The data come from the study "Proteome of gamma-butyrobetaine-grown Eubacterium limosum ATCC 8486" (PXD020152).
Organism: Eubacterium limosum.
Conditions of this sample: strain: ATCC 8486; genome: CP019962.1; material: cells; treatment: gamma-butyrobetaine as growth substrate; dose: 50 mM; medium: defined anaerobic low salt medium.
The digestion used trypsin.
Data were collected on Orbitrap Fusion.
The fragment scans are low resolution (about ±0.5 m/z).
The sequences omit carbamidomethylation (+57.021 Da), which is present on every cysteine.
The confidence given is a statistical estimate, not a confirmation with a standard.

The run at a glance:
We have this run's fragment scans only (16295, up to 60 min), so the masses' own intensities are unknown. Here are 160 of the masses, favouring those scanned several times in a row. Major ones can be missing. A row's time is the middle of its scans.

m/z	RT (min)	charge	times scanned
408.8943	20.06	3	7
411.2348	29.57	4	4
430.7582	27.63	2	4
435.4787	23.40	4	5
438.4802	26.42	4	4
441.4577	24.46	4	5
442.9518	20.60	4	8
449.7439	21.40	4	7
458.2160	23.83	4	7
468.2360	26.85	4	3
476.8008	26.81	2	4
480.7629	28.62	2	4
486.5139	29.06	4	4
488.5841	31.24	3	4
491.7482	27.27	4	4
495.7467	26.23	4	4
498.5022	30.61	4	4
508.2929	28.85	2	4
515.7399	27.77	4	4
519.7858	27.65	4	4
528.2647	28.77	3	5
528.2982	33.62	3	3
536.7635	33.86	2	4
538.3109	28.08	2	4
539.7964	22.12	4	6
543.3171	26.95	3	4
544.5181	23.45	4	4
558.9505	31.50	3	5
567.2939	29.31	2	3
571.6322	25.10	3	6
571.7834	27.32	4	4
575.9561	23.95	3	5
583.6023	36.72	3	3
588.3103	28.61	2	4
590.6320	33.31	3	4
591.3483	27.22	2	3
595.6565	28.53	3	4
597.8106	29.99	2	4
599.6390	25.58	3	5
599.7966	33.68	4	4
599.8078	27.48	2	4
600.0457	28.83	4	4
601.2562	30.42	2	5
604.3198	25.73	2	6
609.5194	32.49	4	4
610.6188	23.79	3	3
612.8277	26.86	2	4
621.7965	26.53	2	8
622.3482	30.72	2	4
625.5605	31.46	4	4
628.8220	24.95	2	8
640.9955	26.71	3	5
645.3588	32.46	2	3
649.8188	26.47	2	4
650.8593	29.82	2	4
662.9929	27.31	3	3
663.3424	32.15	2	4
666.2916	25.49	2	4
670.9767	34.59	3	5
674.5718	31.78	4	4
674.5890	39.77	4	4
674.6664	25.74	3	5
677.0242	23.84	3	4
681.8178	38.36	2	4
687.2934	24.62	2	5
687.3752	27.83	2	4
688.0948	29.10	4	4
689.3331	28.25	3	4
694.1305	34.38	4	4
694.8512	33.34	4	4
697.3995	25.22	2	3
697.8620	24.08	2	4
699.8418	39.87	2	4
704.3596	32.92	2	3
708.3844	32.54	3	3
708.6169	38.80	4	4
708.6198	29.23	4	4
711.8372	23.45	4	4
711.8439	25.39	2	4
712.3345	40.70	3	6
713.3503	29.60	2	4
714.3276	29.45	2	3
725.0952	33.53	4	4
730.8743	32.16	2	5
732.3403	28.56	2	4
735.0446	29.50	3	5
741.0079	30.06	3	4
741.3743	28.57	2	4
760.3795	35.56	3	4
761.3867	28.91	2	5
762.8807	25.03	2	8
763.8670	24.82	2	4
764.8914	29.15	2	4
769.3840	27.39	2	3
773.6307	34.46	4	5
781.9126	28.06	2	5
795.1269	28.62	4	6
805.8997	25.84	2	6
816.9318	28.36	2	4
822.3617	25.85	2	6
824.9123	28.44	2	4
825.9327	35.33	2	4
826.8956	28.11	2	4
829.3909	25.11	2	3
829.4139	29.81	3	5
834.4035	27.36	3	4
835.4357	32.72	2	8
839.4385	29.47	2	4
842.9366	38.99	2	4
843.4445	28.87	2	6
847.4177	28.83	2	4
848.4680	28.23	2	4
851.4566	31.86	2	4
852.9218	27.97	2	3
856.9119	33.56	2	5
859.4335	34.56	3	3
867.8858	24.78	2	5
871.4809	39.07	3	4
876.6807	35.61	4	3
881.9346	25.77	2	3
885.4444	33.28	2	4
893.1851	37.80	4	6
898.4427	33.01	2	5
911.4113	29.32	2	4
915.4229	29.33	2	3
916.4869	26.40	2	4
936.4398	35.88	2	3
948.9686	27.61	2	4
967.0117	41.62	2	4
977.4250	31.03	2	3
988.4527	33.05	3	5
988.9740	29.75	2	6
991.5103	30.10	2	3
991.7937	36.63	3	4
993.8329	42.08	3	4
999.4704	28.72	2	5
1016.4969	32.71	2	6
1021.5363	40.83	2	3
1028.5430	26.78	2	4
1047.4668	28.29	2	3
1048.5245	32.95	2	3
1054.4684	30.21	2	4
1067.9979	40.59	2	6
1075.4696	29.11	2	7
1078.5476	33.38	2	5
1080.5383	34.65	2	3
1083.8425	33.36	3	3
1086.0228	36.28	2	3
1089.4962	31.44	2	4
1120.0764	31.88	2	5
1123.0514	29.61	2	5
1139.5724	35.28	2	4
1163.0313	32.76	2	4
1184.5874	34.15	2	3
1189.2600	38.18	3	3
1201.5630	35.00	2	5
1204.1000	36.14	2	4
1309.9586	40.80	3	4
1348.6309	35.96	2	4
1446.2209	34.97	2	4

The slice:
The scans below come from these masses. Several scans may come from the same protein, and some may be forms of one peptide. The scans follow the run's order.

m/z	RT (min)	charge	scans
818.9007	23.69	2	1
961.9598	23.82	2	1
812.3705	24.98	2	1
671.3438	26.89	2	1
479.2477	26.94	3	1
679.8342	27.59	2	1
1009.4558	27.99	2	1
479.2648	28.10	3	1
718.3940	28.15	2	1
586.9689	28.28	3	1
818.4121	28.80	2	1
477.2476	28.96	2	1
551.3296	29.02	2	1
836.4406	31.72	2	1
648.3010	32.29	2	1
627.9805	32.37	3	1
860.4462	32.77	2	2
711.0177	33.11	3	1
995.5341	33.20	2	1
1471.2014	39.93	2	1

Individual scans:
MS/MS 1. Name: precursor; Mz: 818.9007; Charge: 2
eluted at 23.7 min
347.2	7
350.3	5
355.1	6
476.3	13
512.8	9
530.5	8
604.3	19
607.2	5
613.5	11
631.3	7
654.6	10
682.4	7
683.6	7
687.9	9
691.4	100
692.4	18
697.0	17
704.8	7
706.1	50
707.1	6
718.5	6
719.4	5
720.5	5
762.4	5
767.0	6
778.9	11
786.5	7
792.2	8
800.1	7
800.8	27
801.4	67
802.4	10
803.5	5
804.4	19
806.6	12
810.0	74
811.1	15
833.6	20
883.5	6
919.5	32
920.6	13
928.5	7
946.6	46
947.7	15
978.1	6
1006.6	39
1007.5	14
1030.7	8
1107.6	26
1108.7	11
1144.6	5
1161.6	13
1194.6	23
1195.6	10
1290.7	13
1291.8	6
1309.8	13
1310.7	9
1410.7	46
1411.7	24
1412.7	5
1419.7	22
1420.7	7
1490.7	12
Potential peptides:
- IITDSTSDISQEEAK [99%]
From: DegV family protein (B2M23_10775, A0AAC9QU62)
Fragment ions: y3 at 347.2, y4 at 476.3, b5 at 530.5, y5 at 604.3, b6-H2O at 613.5, b6 at 631.3, y6 at 691.4, y6+i at 692.4, y13-H2O^2 at 697.0, y13^2 at 706.1, b7 at 718.5, y14^2 at 762.4, y7-H2O at 786.5, y7 at 804.4, parent-H2O^2 at 810.0, b8 at 833.6, y8 at 919.5, y8+i at 920.6, b9-H2O at 928.5, b9 at 946.6, b9+i at 947.7, y9 at 1006.6, y9+i at 1007.5, y10 at 1107.6, y10+i at 1108.7, b11-NH3 at 1144.6, b11 at 1161.6, y11 at 1194.6, y11+i at 1195.6, b12 at 1290.7, b12+i at 1291.8, y13 at 1410.7, y13+i at 1411.7, b13 at 1419.7, b13+i at 1420.7, b14 at 1490.7

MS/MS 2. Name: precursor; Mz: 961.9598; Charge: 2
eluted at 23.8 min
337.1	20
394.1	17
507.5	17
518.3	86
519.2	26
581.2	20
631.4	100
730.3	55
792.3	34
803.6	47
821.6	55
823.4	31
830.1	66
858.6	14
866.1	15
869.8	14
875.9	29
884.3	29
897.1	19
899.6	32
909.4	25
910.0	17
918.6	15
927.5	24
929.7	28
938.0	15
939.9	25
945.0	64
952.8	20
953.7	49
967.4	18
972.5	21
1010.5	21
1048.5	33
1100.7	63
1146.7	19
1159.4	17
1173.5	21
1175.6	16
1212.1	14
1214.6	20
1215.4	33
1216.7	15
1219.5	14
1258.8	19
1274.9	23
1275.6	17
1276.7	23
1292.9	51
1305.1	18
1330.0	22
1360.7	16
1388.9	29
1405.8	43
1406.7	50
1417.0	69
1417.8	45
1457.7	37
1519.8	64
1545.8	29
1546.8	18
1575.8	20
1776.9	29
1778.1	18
Potential peptides:
- TYIESNDQNQVINEQK [99%]
From: ATP-binding protein (PTZ04_15925, A0ABT5US89)
Fragment ions: b4 at 507.5, y4 at 518.3, y4+i at 519.2, y5 at 631.4, y6 at 730.3, b7 at 823.4, y14^2 at 830.1, y7 at 858.6, parent-H2O^2 at 952.8, y8 at 972.5, b9-NH3 at 1048.5, y9 at 1100.7, b10-H2O at 1175.6, y10 at 1215.4, b11-NH3 at 1275.6, b11 at 1292.9, b12 at 1405.8, y12 at 1417.0, b13 at 1519.8, y13 at 1545.8, y13+i at 1546.8, b15 at 1776.9, b15+i at 1778.1

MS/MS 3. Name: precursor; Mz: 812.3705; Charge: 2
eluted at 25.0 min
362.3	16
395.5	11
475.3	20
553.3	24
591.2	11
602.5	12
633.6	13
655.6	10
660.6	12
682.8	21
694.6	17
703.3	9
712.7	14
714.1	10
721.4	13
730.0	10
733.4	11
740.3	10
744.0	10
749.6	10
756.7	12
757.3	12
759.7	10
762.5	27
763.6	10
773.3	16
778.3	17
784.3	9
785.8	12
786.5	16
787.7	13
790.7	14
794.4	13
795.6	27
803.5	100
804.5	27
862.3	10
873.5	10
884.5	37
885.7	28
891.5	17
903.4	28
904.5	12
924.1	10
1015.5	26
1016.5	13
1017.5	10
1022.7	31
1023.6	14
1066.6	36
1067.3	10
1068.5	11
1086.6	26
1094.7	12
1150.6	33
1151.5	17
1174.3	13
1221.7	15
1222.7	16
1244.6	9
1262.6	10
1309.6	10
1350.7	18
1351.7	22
Potential peptides:
- LCEAGAMETGELSQK [99%]
From: Small ribosomal subunit biogenesis GTPase RsgA (rsgA_2, A0A6N3AEH0)
Fragment ions: y3 at 362.3, y4 at 475.3, b6 or y12-H2O^2 at 602.5, b7 at 733.4, y7 at 762.5, y7+i at 763.6, parent-H2O^2 at 803.5, b8 at 862.3, y8-H2O at 873.5, y8 at 891.5, y9 at 1022.7, y9+i at 1023.6, y11 at 1150.6, y11+i at 1151.5, y12 at 1221.7, b12-H2O at 1244.6, b12 at 1262.6, y13 at 1350.7

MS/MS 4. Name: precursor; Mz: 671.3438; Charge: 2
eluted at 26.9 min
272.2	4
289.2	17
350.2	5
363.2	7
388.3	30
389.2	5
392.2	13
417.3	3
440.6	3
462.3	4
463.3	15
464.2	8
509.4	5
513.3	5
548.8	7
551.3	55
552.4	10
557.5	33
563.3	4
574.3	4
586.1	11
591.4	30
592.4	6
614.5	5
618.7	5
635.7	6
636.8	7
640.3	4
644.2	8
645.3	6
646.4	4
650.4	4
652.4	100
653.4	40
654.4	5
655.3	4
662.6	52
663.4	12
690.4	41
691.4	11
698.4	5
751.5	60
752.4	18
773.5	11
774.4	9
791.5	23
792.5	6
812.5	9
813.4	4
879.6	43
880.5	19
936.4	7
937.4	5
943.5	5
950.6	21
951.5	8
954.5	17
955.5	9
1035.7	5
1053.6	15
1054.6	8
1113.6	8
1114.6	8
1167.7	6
Potential peptides:
- LDYAQVTYVNR [99%]
From: Electron transfer flavoprotein small subunit (B2M23_04580, A0AAC9W2E5)
Fragment ions: y2-NH3 at 272.2, y2 at 289.2, y3 at 388.3, y3+i at 389.2, b3 at 392.2, b4 at 463.3, y4 at 551.3, y4+i at 552.4, y9^2 at 557.5, a5 at 563.3, b5-NH3 at 574.3, b5 at 591.4, b5+i at 592.4, y5 at 652.4, y5+i at 653.4, parent-H2O^2 at 662.6, b6 at 690.4, b6+i at 691.4, y6 at 751.5, y6+i at 752.4, b7-H2O at 773.5, b7 at 791.5, b7+i at 792.5, y7 at 879.6, y7+i at 880.5, b8-H2O at 936.4, y8 at 950.6, y8+i at 951.5, b8 at 954.5, b8+i at 955.5, b9-H2O at 1035.7, b9 at 1053.6, b9+i at 1054.6, y9 at 1113.6, b10 at 1167.7

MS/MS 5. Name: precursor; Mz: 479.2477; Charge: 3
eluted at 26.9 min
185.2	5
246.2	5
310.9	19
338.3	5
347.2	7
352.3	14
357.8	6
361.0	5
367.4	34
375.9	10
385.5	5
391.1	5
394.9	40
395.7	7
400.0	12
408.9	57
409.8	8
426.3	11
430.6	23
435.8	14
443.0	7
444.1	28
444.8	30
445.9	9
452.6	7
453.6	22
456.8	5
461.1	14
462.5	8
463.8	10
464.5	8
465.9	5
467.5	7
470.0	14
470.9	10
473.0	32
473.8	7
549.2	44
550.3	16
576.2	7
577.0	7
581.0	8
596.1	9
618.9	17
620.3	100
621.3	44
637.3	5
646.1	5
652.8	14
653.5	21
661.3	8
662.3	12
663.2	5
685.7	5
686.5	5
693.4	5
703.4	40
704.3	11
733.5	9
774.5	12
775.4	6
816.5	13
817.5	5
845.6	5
Potential peptides:
- MNKSELIAAMAEK [99%]
From: HU family DNA-binding protein (B2M23_07500, A0AAC9W269)
Fragment ions: b2 at 246.2, y6^2 at 310.9, y3 at 347.2, b6^2 at 352.3, y7^2 at 367.4, b7^2 at 408.9, b8^2 or b4-NH3 at 444.1, b4 or y4-NH3 at 461.1, y5 at 549.2, y5+i at 550.3, b11^2 at 581.0, y11^2 at 596.1, y6 at 620.3, y6+i at 621.3, y12^2 at 652.8, b6 at 703.4, b6+i at 704.3, y7 at 733.5, b7 at 816.5, b7+i at 817.5

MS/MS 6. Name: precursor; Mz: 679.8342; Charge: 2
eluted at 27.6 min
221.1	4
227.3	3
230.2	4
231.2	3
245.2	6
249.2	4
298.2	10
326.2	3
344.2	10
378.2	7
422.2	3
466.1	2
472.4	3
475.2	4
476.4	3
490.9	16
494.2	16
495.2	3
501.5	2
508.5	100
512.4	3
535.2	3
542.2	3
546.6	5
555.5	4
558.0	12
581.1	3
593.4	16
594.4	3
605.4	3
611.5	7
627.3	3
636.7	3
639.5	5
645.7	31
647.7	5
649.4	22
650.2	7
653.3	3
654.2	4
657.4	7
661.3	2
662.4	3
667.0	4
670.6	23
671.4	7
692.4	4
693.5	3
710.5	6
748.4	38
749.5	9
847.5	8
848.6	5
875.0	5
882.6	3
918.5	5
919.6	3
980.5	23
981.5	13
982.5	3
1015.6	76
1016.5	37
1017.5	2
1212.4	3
Potential peptides:
- EDVPAVVNLCDK [99%]
From: Electron transfer flavoprotein small subunit (B2M23_04580, A0AAC9W2E5)
Fragment ions: b2-H2O at 227.3, b3-H2O at 326.2, b3 at 344.2, y3 at 422.2, b5-H2O at 494.2, b5-H2O+i at 495.2, y9^2 at 508.5, b5 at 512.4, y4 at 535.2, y10^2 at 558.0, b6-H2O at 593.4, b6-H2O+i at 594.4, b6 at 611.5, y5 at 649.4, y5+i at 650.2, parent-H2O^2 at 670.6, b7-H2O at 692.4, b7 at 710.5, y6 at 748.4, y6+i at 749.5, y7 at 847.5, y7+i at 848.6, y8 at 918.5, y9 at 1015.6, y9+i at 1016.5

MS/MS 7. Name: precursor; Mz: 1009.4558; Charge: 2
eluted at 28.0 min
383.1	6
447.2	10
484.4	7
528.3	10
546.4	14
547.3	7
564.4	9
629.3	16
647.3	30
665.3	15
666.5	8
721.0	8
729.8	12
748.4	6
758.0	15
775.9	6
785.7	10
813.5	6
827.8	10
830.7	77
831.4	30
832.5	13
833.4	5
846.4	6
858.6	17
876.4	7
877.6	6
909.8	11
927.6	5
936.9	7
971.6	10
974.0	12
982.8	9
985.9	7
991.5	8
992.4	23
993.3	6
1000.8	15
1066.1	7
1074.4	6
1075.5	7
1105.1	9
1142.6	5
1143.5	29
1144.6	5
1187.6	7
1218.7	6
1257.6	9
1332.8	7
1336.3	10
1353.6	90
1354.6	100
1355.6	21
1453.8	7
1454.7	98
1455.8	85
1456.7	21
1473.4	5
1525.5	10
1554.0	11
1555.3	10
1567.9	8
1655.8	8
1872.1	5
Potential peptides:
- EAYTVTPNPDVYDDYQK [99%]
From: FGGY-family carbohydrate kinase (PTZ04_19245, A0ABT5UTU9)
Fragment ions: b4-H2O at 447.2, b5-H2O at 546.4, b5 at 564.4, b6-H2O at 647.3, b6 at 665.3, b6+i at 666.5, y6-H2O at 813.5, y6 at 831.4, y6+i at 832.5, b8-H2O at 858.6, b8 at 876.4, y15^2 at 909.8, parent-H2O^2 at 1000.8, y9 at 1142.6, b11 at 1187.6, b12-H2O at 1332.8, y11 at 1353.6, y12 at 1454.7, y12+i at 1455.8

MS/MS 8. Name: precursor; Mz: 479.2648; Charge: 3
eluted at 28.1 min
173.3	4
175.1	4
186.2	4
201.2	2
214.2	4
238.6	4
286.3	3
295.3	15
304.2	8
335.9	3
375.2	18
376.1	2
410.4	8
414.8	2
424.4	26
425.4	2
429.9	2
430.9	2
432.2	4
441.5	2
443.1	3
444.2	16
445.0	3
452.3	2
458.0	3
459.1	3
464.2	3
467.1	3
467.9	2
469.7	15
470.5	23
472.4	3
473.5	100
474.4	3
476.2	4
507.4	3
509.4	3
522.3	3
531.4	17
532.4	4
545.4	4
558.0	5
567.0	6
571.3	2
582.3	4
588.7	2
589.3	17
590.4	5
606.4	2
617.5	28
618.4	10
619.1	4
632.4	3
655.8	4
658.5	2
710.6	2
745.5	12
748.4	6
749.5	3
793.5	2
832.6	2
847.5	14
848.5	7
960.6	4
Potential peptides:
- LKVEDYVLTAER [99%]
From: Electron transfer flavoprotein small subunit (B2M23_04580, A0AAC9W2E5)
Fragment ions: y1 at 175.1, a2 at 214.2, y4^2 at 238.6, y5^2 at 295.3, y2 at 304.2, y3 at 375.2, y3+i at 376.1, b7^2 at 424.4, parent-H2O^3 at 473.5, y4 at 476.2, b9^2 at 531.4, b10^2 at 567.0, y5-H2O at 571.3, y5 at 589.3, y5+i at 590.4, b6 at 748.4, b6+i at 749.5, b7 at 847.5, b7+i at 848.5, b8 at 960.6

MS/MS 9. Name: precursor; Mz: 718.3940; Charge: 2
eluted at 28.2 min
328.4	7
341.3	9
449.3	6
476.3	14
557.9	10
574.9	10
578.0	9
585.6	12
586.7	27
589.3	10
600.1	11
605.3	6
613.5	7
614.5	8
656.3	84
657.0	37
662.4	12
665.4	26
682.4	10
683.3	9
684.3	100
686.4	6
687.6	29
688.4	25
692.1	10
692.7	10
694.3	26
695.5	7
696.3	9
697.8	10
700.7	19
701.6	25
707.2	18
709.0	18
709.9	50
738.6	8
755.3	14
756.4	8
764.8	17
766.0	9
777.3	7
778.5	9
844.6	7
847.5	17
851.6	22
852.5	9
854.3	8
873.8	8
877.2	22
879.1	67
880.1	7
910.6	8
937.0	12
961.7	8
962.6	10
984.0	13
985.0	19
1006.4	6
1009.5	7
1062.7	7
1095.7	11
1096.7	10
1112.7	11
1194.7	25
Potential peptides:
- LKVEDYVLTAER [99%]
From: Electron transfer flavoprotein small subunit (B2M23_04580, A0AAC9W2E5)
Fragment ions: b3 at 341.3, y4 at 476.3, y6 at 688.4, b7 at 847.5, y7 at 851.6, y7+i at 852.5, y9 at 1095.7, y10 at 1194.7

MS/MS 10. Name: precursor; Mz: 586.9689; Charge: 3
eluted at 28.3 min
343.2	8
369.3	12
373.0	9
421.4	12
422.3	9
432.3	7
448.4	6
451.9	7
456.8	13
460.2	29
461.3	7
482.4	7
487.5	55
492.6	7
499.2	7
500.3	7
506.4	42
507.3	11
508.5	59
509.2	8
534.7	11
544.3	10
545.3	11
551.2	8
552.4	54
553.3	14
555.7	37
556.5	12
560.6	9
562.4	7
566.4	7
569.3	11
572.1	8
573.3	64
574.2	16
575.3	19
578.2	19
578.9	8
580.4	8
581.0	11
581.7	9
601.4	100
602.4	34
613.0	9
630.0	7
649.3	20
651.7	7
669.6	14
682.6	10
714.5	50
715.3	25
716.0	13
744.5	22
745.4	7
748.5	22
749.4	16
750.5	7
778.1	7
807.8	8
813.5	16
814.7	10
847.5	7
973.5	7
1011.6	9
Relative to scan 6, this peptide measures about 400.23 Da heavier. Recurring here: scan 6's y5, y6, y7 and y9^2. Shifted by that mass: that scan's b3 to 744.5 (b6 here), b6 to 1011.6 (b9 here).
Potential peptides:
- MLREDVPAVVNLCDK [99%]
From: Electron transfer flavoprotein small subunit (B2M23_04580, A0AAC9W2E5)
Fragment ions: b6^2 at 373.0, b7^2 at 421.4, b8^2 at 456.8, y8^2 at 460.2, b9^2 at 506.4, y9^2 at 508.5, b10^2 at 555.7, b11^2 at 613.0, y5 at 649.3, b12^2 at 669.6, b6 at 744.5, b6+i at 745.4, y6 at 748.5, y7 at 847.5, b9 at 1011.6

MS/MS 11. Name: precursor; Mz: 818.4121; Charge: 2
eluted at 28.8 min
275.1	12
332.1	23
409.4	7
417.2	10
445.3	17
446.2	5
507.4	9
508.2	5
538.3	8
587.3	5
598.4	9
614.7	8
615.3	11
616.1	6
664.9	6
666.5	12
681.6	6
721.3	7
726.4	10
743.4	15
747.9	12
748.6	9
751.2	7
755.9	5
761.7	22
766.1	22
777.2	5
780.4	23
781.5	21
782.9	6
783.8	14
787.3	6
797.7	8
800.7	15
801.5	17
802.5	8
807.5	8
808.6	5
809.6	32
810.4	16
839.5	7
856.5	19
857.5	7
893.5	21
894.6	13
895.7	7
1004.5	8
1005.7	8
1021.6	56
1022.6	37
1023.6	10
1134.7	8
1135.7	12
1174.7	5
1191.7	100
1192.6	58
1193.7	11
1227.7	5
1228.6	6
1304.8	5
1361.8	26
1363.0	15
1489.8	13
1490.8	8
Potential peptides:
- NCGIGIQINQEYVK [99%]
From: Bh protein (B2M23_06005, A0AAC9QSU2)
Fragment ions: b2 at 275.1, b3 at 332.1, y3 at 409.4, a4 at 417.2, b4 at 445.3, b4+i at 446.2, y4 at 538.3, a6 at 587.3, b6-NH3 at 598.4, b6 at 615.3, y5 at 666.5, y12^2 at 681.6, b7-NH3 at 726.4, b7 at 743.4, y13^2 at 761.7, y6 at 780.4, parent-H2O^2 at 809.6, b8-NH3 at 839.5, b8 at 856.5, b8+i at 857.5, y7 at 893.5, y7+i at 894.6, y8-NH3 at 1004.5, y8 at 1021.6, y8+i at 1022.6, y9 at 1134.7, y10-NH3 at 1174.7, y10 at 1191.7, y10+i at 1192.6, b11 at 1227.7, y11 at 1304.8, y12 at 1361.8, y12+i at 1363.0, b13 at 1489.8, b13+i at 1490.8

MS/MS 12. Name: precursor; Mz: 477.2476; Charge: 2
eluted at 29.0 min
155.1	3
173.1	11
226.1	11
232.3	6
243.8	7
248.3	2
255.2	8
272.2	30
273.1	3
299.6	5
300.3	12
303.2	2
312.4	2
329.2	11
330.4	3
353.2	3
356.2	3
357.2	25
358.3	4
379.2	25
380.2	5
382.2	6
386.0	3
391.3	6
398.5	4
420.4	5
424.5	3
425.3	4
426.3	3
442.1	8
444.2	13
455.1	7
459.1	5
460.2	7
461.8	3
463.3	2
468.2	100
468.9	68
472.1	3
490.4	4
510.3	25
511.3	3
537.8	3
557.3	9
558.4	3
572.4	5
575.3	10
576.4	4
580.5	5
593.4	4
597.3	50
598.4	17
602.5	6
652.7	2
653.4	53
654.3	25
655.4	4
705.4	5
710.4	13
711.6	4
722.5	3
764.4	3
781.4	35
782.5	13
Potential peptides:
- ATALSMFGR [99%]
From: TIGR00299 family protein (B2M23_11065, A0AAC9QUR3)
Fragment ions: b2-H2O at 155.1, b2 at 173.1, b3-H2O at 226.1, y2 at 232.3, a4 at 329.2, b4 at 357.2, b4+i at 358.3, y3 at 379.2, y3+i at 380.2, b5 at 444.2, parent-H2O^2 at 468.2, y4 at 510.3, y4+i at 511.3, b6-H2O at 557.3, b6-H2O+i at 558.4, b6 at 575.3, b6+i at 576.4, y5 at 597.3, y5+i at 598.4, y6 at 710.4, y6+i at 711.6, b7 at 722.5, y7-NH3 at 764.4, y7 at 781.4, y7+i at 782.5

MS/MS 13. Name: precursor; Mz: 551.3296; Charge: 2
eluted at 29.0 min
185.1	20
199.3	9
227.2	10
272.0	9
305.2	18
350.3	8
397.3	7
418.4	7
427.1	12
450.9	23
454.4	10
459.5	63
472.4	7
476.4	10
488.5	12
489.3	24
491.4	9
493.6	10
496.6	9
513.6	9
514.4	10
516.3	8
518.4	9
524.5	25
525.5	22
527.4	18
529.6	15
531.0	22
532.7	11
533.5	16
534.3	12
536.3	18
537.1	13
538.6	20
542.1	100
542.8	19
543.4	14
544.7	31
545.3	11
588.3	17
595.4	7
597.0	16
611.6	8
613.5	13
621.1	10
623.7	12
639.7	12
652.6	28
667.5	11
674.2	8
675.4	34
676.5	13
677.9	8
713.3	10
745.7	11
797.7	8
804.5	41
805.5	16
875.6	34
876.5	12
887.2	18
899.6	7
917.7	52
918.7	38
Potential peptides:
- ALLESVALGTK [99%]
From: FGGY-family carbohydrate kinase (PTZ04_19245, A0ABT5UTU9)
Fragment ions: b2 at 185.1, y3 at 305.2, y4 at 418.4, b4 at 427.1, y9^2 at 459.5, y5-NH3 at 472.4, y5 at 489.3, b5 at 514.4, y10^2 at 516.3, parent-H2O^2 at 542.1, y6 at 588.3, b6-H2O at 595.4, b6 at 613.5, y7 at 675.4, y7+i at 676.5, y8 at 804.5, y8+i at 805.5, y9-H2O at 899.6, y9 at 917.7, y9+i at 918.7

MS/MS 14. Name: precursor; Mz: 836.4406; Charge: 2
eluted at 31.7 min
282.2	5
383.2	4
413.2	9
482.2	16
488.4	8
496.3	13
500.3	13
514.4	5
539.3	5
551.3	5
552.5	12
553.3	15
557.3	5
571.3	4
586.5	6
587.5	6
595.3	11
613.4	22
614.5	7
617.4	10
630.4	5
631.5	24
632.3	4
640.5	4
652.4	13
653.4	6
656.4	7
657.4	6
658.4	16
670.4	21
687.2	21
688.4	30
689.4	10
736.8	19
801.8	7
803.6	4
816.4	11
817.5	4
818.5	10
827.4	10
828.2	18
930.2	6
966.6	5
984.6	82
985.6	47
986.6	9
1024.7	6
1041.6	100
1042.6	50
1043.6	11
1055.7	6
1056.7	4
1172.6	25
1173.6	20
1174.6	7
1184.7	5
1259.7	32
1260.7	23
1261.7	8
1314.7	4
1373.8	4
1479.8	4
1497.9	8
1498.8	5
Potential peptides:
- VTVLSMGPAQAEEALR [99%]
From: Electron transfer flavoprotein small subunit (B2M23_04580, A0AAC9W2E5)
Fragment ions: b3-H2O at 282.2, b4 at 413.2, b5-H2O at 482.2, y4 at 488.4, b5 at 500.3, b6-H2O at 613.4, b6-H2O+i at 614.5, y5 at 617.4, y12^2 at 630.4, b6 at 631.5, b6+i at 632.3, b7-H2O or y6-H2O at 670.4, y6 or b7 at 688.4, y7 at 816.4, y7+i at 817.5, parent-H2O^2 at 827.4, y9 at 984.6, y9+i at 985.6, y10-NH3 at 1024.7, y10 at 1041.6, y10+i at 1042.6, b11 at 1055.7, b11+i at 1056.7, y11 at 1172.6, y11+i at 1173.6, b12 at 1184.7, y12 at 1259.7, y12+i at 1260.7, b15-H2O at 1479.8, b15 at 1497.9, b15+i at 1498.8

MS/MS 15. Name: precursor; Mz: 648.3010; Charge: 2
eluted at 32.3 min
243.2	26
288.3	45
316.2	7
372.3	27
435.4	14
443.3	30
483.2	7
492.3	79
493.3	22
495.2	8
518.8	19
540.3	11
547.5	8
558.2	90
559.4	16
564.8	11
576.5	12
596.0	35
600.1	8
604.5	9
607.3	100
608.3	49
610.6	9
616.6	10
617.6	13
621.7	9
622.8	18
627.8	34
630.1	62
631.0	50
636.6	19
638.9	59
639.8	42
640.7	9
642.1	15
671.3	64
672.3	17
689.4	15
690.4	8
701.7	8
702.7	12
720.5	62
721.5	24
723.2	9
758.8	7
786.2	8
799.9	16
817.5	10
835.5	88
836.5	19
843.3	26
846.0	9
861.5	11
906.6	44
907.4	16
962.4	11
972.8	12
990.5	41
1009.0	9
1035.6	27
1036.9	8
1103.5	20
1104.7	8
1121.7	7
Potential peptides:
- EMEADLN(deam)GFLR [98%]
From: Bh protein (B2M23_06005, A0AAC9QSU2)
Fragment ions: b2-H2O at 243.2, y2 at 288.3, b3-H2O at 372.3, y3 at 435.4, b4-H2O at 443.3, y4 at 492.3, y4+i at 493.3, y5 at 607.3, y5+i at 608.3, parent-H2O^2 at 638.9, b6-H2O at 671.3, b6-H2O+i at 672.3, b6 at 689.4, b6+i at 690.4, y6 at 720.5, y6+i at 721.5, b7-H2O at 786.2, y7-H2O at 817.5, y7 at 835.5, y7+i at 836.5, b8-H2O at 843.3, b8 at 861.5, y8 at 906.6, y8+i at 907.4, b9-H2O at 990.5, y9 at 1035.6, b10-H2O at 1103.5, b10 at 1121.7

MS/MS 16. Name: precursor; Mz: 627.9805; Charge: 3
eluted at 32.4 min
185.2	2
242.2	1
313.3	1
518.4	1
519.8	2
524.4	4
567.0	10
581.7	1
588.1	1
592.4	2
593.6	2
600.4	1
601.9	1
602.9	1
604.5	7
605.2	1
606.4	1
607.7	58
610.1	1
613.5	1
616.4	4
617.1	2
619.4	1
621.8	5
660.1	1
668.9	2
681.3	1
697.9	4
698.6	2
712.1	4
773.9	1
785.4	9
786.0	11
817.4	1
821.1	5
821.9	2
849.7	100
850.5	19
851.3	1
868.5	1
Potential peptides:
- ALGAFM(ox)DTVVDALKDGDK [90%]
From: HU family DNA-binding protein (B2M23_07500, A0AAC9W269)
Fragment ions: y16^3 at 567.0, y13^2 at 712.1, y14^2 at 785.4, y15^2 at 821.1, y16^2 at 849.7

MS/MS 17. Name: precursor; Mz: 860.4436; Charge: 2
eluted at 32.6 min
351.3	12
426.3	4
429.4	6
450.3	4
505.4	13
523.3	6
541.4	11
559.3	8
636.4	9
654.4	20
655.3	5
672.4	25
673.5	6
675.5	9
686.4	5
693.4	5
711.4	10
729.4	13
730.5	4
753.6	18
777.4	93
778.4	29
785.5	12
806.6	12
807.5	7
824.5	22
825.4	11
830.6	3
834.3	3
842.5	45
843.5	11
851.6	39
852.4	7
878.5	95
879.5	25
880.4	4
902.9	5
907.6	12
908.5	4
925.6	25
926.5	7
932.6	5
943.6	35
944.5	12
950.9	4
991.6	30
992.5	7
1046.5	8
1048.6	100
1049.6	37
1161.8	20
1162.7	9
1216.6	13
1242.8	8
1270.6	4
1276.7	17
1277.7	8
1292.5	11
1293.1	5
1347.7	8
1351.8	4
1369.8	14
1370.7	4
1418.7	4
Potential peptides:
- TLSAADIGLTPDDVGFK [99%]
From: Electron transfer flavoprotein small subunit (B2M23_04580, A0AAC9W2E5)
Fragment ions: y3 at 351.3, b5-H2O at 426.3, y4 at 450.3, b6-H2O at 541.4, b6 at 559.3, b7-H2O at 654.4, b7-H2O+i at 655.3, b7 at 672.4, b7+i at 673.5, b8-H2O at 711.4, b8 at 729.4, b8+i at 730.5, y15^2 at 753.6, y7 at 777.4, y7+i at 778.4, b9-H2O at 824.5, b9-H2O+i at 825.4, b9 at 842.5, b9+i at 843.5, parent-H2O^2 at 851.6, y8 at 878.5, y8+i at 879.5, b10-H2O at 925.6, b10-H2O+i at 926.5, b10 at 943.6, b10+i at 944.5, y9 at 991.6, y9+i at 992.5, y10 at 1048.6, y10+i at 1049.6, y11 at 1161.8, y11+i at 1162.7, a13 at 1242.8, b13 at 1270.6, y12 at 1276.7, y12+i at 1277.7, y13 at 1347.7, b14-H2O at 1351.8, b14 at 1369.8, b14+i at 1370.7, y14 at 1418.7

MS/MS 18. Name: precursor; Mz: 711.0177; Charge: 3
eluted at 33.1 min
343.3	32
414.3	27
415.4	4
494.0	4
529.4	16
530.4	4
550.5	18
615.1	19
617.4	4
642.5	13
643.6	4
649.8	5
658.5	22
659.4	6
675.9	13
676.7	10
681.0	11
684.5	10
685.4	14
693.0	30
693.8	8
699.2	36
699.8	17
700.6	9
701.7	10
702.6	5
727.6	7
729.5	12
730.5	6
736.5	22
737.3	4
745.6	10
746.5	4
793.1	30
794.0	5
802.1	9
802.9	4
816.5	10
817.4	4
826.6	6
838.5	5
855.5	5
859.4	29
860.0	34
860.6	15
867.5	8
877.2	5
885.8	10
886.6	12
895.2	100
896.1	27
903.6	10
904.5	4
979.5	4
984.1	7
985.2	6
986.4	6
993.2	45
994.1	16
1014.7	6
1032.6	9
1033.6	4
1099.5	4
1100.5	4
Potential peptides:
- HFAEIQEMIESSSLDAPVK [99%]
From: TIGR00299 family protein (B2M23_11065, A0AAC9QUR3)
Fragment ions: y3 at 343.3, y4 at 414.3, y4+i at 415.4, b8^2 at 494.0, y5 at 529.4, y5+i at 530.4, b9^2 at 550.5, b10^2 at 615.1, y6 at 642.5, y6+i at 643.6, b11^2 at 658.5, b12-H2O^2 at 693.0, y7 at 729.5, y7+i at 730.5, b13-H2O^2 at 736.5, b13^2 at 745.6, b14-H2O^2 at 793.1, b14^2 at 802.1, y8 at 816.5, y8+i at 817.4, b7-NH3 at 838.5, b7 at 855.5, b15^2 at 859.4, b16^2 at 895.2, y9 at 903.6, y9+i at 904.5, b18-H2O^2 at 984.1, b8 at 986.4, b18^2 at 993.2, y10 at 1032.6, y10+i at 1033.6, b9 at 1099.5

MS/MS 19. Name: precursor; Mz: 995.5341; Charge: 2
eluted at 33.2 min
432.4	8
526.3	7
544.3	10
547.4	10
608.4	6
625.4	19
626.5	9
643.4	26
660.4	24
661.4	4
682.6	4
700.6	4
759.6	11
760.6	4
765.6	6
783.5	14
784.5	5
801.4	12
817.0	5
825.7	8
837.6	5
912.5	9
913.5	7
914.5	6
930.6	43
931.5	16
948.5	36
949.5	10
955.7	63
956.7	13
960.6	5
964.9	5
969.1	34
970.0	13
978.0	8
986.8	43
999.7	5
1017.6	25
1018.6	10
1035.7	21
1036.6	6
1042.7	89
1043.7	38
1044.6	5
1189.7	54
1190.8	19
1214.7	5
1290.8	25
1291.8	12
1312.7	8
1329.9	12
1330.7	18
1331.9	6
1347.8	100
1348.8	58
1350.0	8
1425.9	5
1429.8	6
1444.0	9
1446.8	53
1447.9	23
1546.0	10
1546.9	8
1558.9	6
Potential peptides:
- GSATQVVGTFSPVVLDTGVR [99%]
From: Electron transfer flavoprotein small subunit (B2M23_04580, A0AAC9W2E5)
Fragment ions: y4 at 432.4, b6-H2O at 526.3, b6 at 544.3, y5 at 547.4, b7-H2O at 625.4, b7 at 643.4, y6 at 660.4, y6+i at 661.4, b8 at 700.6, y7 at 759.6, y7+i at 760.6, b9-H2O at 783.5, b9 at 801.4, y16^2 at 837.6, b10-H2O at 930.6, b10 at 948.5, b10+i at 949.5, y9 at 955.7, y9+i at 956.7, parent-H2O^2 at 986.8, b11-H2O at 1017.6, b11-H2O+i at 1018.6, b11 at 1035.7, b11+i at 1036.6, y10 at 1042.7, y10+i at 1043.7, y11 at 1189.7, y11+i at 1190.8, b13-NH3 at 1214.7, y12 at 1290.8, y12+i at 1291.8, b14-H2O at 1312.7, y13-H2O at 1329.9, b14 at 1330.7, b14+i at 1331.9, y13 at 1347.8, y13+i at 1348.8, b15-H2O at 1425.9, y14-NH3 at 1429.8, b15 at 1444.0, y14 at 1446.8, y14+i at 1447.9, y15 at 1546.0, y15+i at 1546.9, b16 at 1558.9

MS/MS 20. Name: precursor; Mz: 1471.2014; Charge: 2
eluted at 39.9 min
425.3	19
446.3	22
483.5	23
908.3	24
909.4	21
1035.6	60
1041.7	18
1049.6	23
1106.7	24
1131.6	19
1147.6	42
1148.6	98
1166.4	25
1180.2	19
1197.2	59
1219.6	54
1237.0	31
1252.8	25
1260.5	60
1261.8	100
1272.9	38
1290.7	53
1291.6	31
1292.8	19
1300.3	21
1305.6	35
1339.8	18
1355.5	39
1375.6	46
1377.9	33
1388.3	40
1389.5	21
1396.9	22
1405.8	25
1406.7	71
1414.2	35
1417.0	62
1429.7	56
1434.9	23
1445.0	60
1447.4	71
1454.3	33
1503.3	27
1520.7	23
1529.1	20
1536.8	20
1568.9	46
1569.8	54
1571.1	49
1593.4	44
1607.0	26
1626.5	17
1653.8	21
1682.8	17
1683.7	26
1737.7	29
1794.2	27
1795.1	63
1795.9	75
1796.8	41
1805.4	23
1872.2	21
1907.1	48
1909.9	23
Potential peptides:
- ECIAMGADEAVLLYDAALQGSDTLATSR [90%]
From: Electron transfer flavoprotein small subunit (B2M23_04580, A0AAC9W2E5)
Fragment ions: a4 at 446.3, y10 at 1035.6, y11-NH3 or y22-H2O^2 at 1131.6, b11 at 1147.6, y11 at 1148.6, y12 at 1219.6, b12 at 1260.5, y13 at 1290.7, y13+i at 1291.6, y14 at 1405.8, y27^2 at 1406.7, b14 at 1536.8, y15 at 1568.9, y15+i at 1569.8, y17 at 1795.1, y17+i at 1795.9, b18 at 1907.1

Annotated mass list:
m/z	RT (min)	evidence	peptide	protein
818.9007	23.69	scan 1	IITDSTSDISQEEAK	DegV family protein (A0AAC9QU62)
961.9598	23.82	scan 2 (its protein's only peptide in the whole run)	TYIESNDQNQVINEQK	ATP-binding protein (A0ABT5US89) (rests on one peptide)
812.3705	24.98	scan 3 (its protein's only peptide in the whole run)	LCEAGAMETGELSQK	Small ribosomal subunit biogenesis GTPase RsgA (A0A6N3AEH0) (rests on one peptide)
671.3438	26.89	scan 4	LDYAQVTYVNR	Electron transfer flavoprotein small subunit (A0AAC9W2E5)
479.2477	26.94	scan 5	MNKSELIAAMAEK	HU family DNA-binding protein (A0AAC9W269)
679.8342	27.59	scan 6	EDVPAVVNLCDK	Electron transfer flavoprotein small subunit (A0AAC9W2E5)
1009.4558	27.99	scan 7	EAYTVTPNPDVYDDYQK	FGGY-family carbohydrate kinase (A0ABT5UTU9)
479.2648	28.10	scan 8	LKVEDYVLTAER	Electron transfer flavoprotein small subunit (A0AAC9W2E5)
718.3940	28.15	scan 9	LKVEDYVLTAER	Electron transfer flavoprotein small subunit (A0AAC9W2E5)
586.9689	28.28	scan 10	MLREDVPAVVNLCDK	Electron transfer flavoprotein small subunit (A0AAC9W2E5)
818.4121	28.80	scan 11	NCGIGIQINQEYVK	Bh protein (A0AAC9QSU2)
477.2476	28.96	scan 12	ATALSMFGR	TIGR00299 family protein (A0AAC9QUR3)
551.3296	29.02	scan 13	ALLESVALGTK	FGGY-family carbohydrate kinase (A0ABT5UTU9)
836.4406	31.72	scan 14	VTVLSMGPAQAEEALR	Electron transfer flavoprotein small subunit (A0AAC9W2E5)
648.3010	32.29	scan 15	EMEADLN(deam)GFLR	Bh protein (A0AAC9QSU2)
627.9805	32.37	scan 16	ALGAFM(ox)DTVVDALKDGDK	HU family DNA-binding protein (A0AAC9W269)
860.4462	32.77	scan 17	TLSAADIGLTPDDVGFK	Electron transfer flavoprotein small subunit (A0AAC9W2E5)
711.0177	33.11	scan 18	HFAEIQEMIESSSLDAPVK	TIGR00299 family protein (A0AAC9QUR3)
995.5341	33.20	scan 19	GSATQVVGTFSPVVLDTGVR	Electron transfer flavoprotein small subunit (A0AAC9W2E5)
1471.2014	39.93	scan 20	ECIAMGADEAVLLYDAALQGSDTLATSR	Electron transfer flavoprotein small subunit (A0AAC9W2E5)

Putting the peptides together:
- Scans 4, 6, 8, 9, 10, 14, 17, 19 and 20: 8 peptides of Electron transfer flavoprotein small subunit (B2M23_04580, A0AAC9W2E5). These scans cover residues 25-39, 56-99, 136-158 and 202-238 of its 261 residues.
- Scans 5 and 16: 2 peptides of HU family DNA-binding protein (B2M23_07500, A0AAC9W269). These scans cover residues 1-13 and 24-41 of its 91 residues.
- Scans 7 and 13: 2 peptides of FGGY-family carbohydrate kinase (PTZ04_19245, A0ABT5UTU9). These scans cover residues 382-392 and 469-485 of its 505 residues.
- Scans 11 and 15: 2 peptides of Bh protein (B2M23_06005, A0AAC9QSU2). These scans cover residues 38-51 and 72-82 of its 106 residues.
- Scans 12 and 18: 2 peptides of TIGR00299 family protein (B2M23_11065, A0AAC9QUR3). These scans cover residues 73-100 of its 242 residues.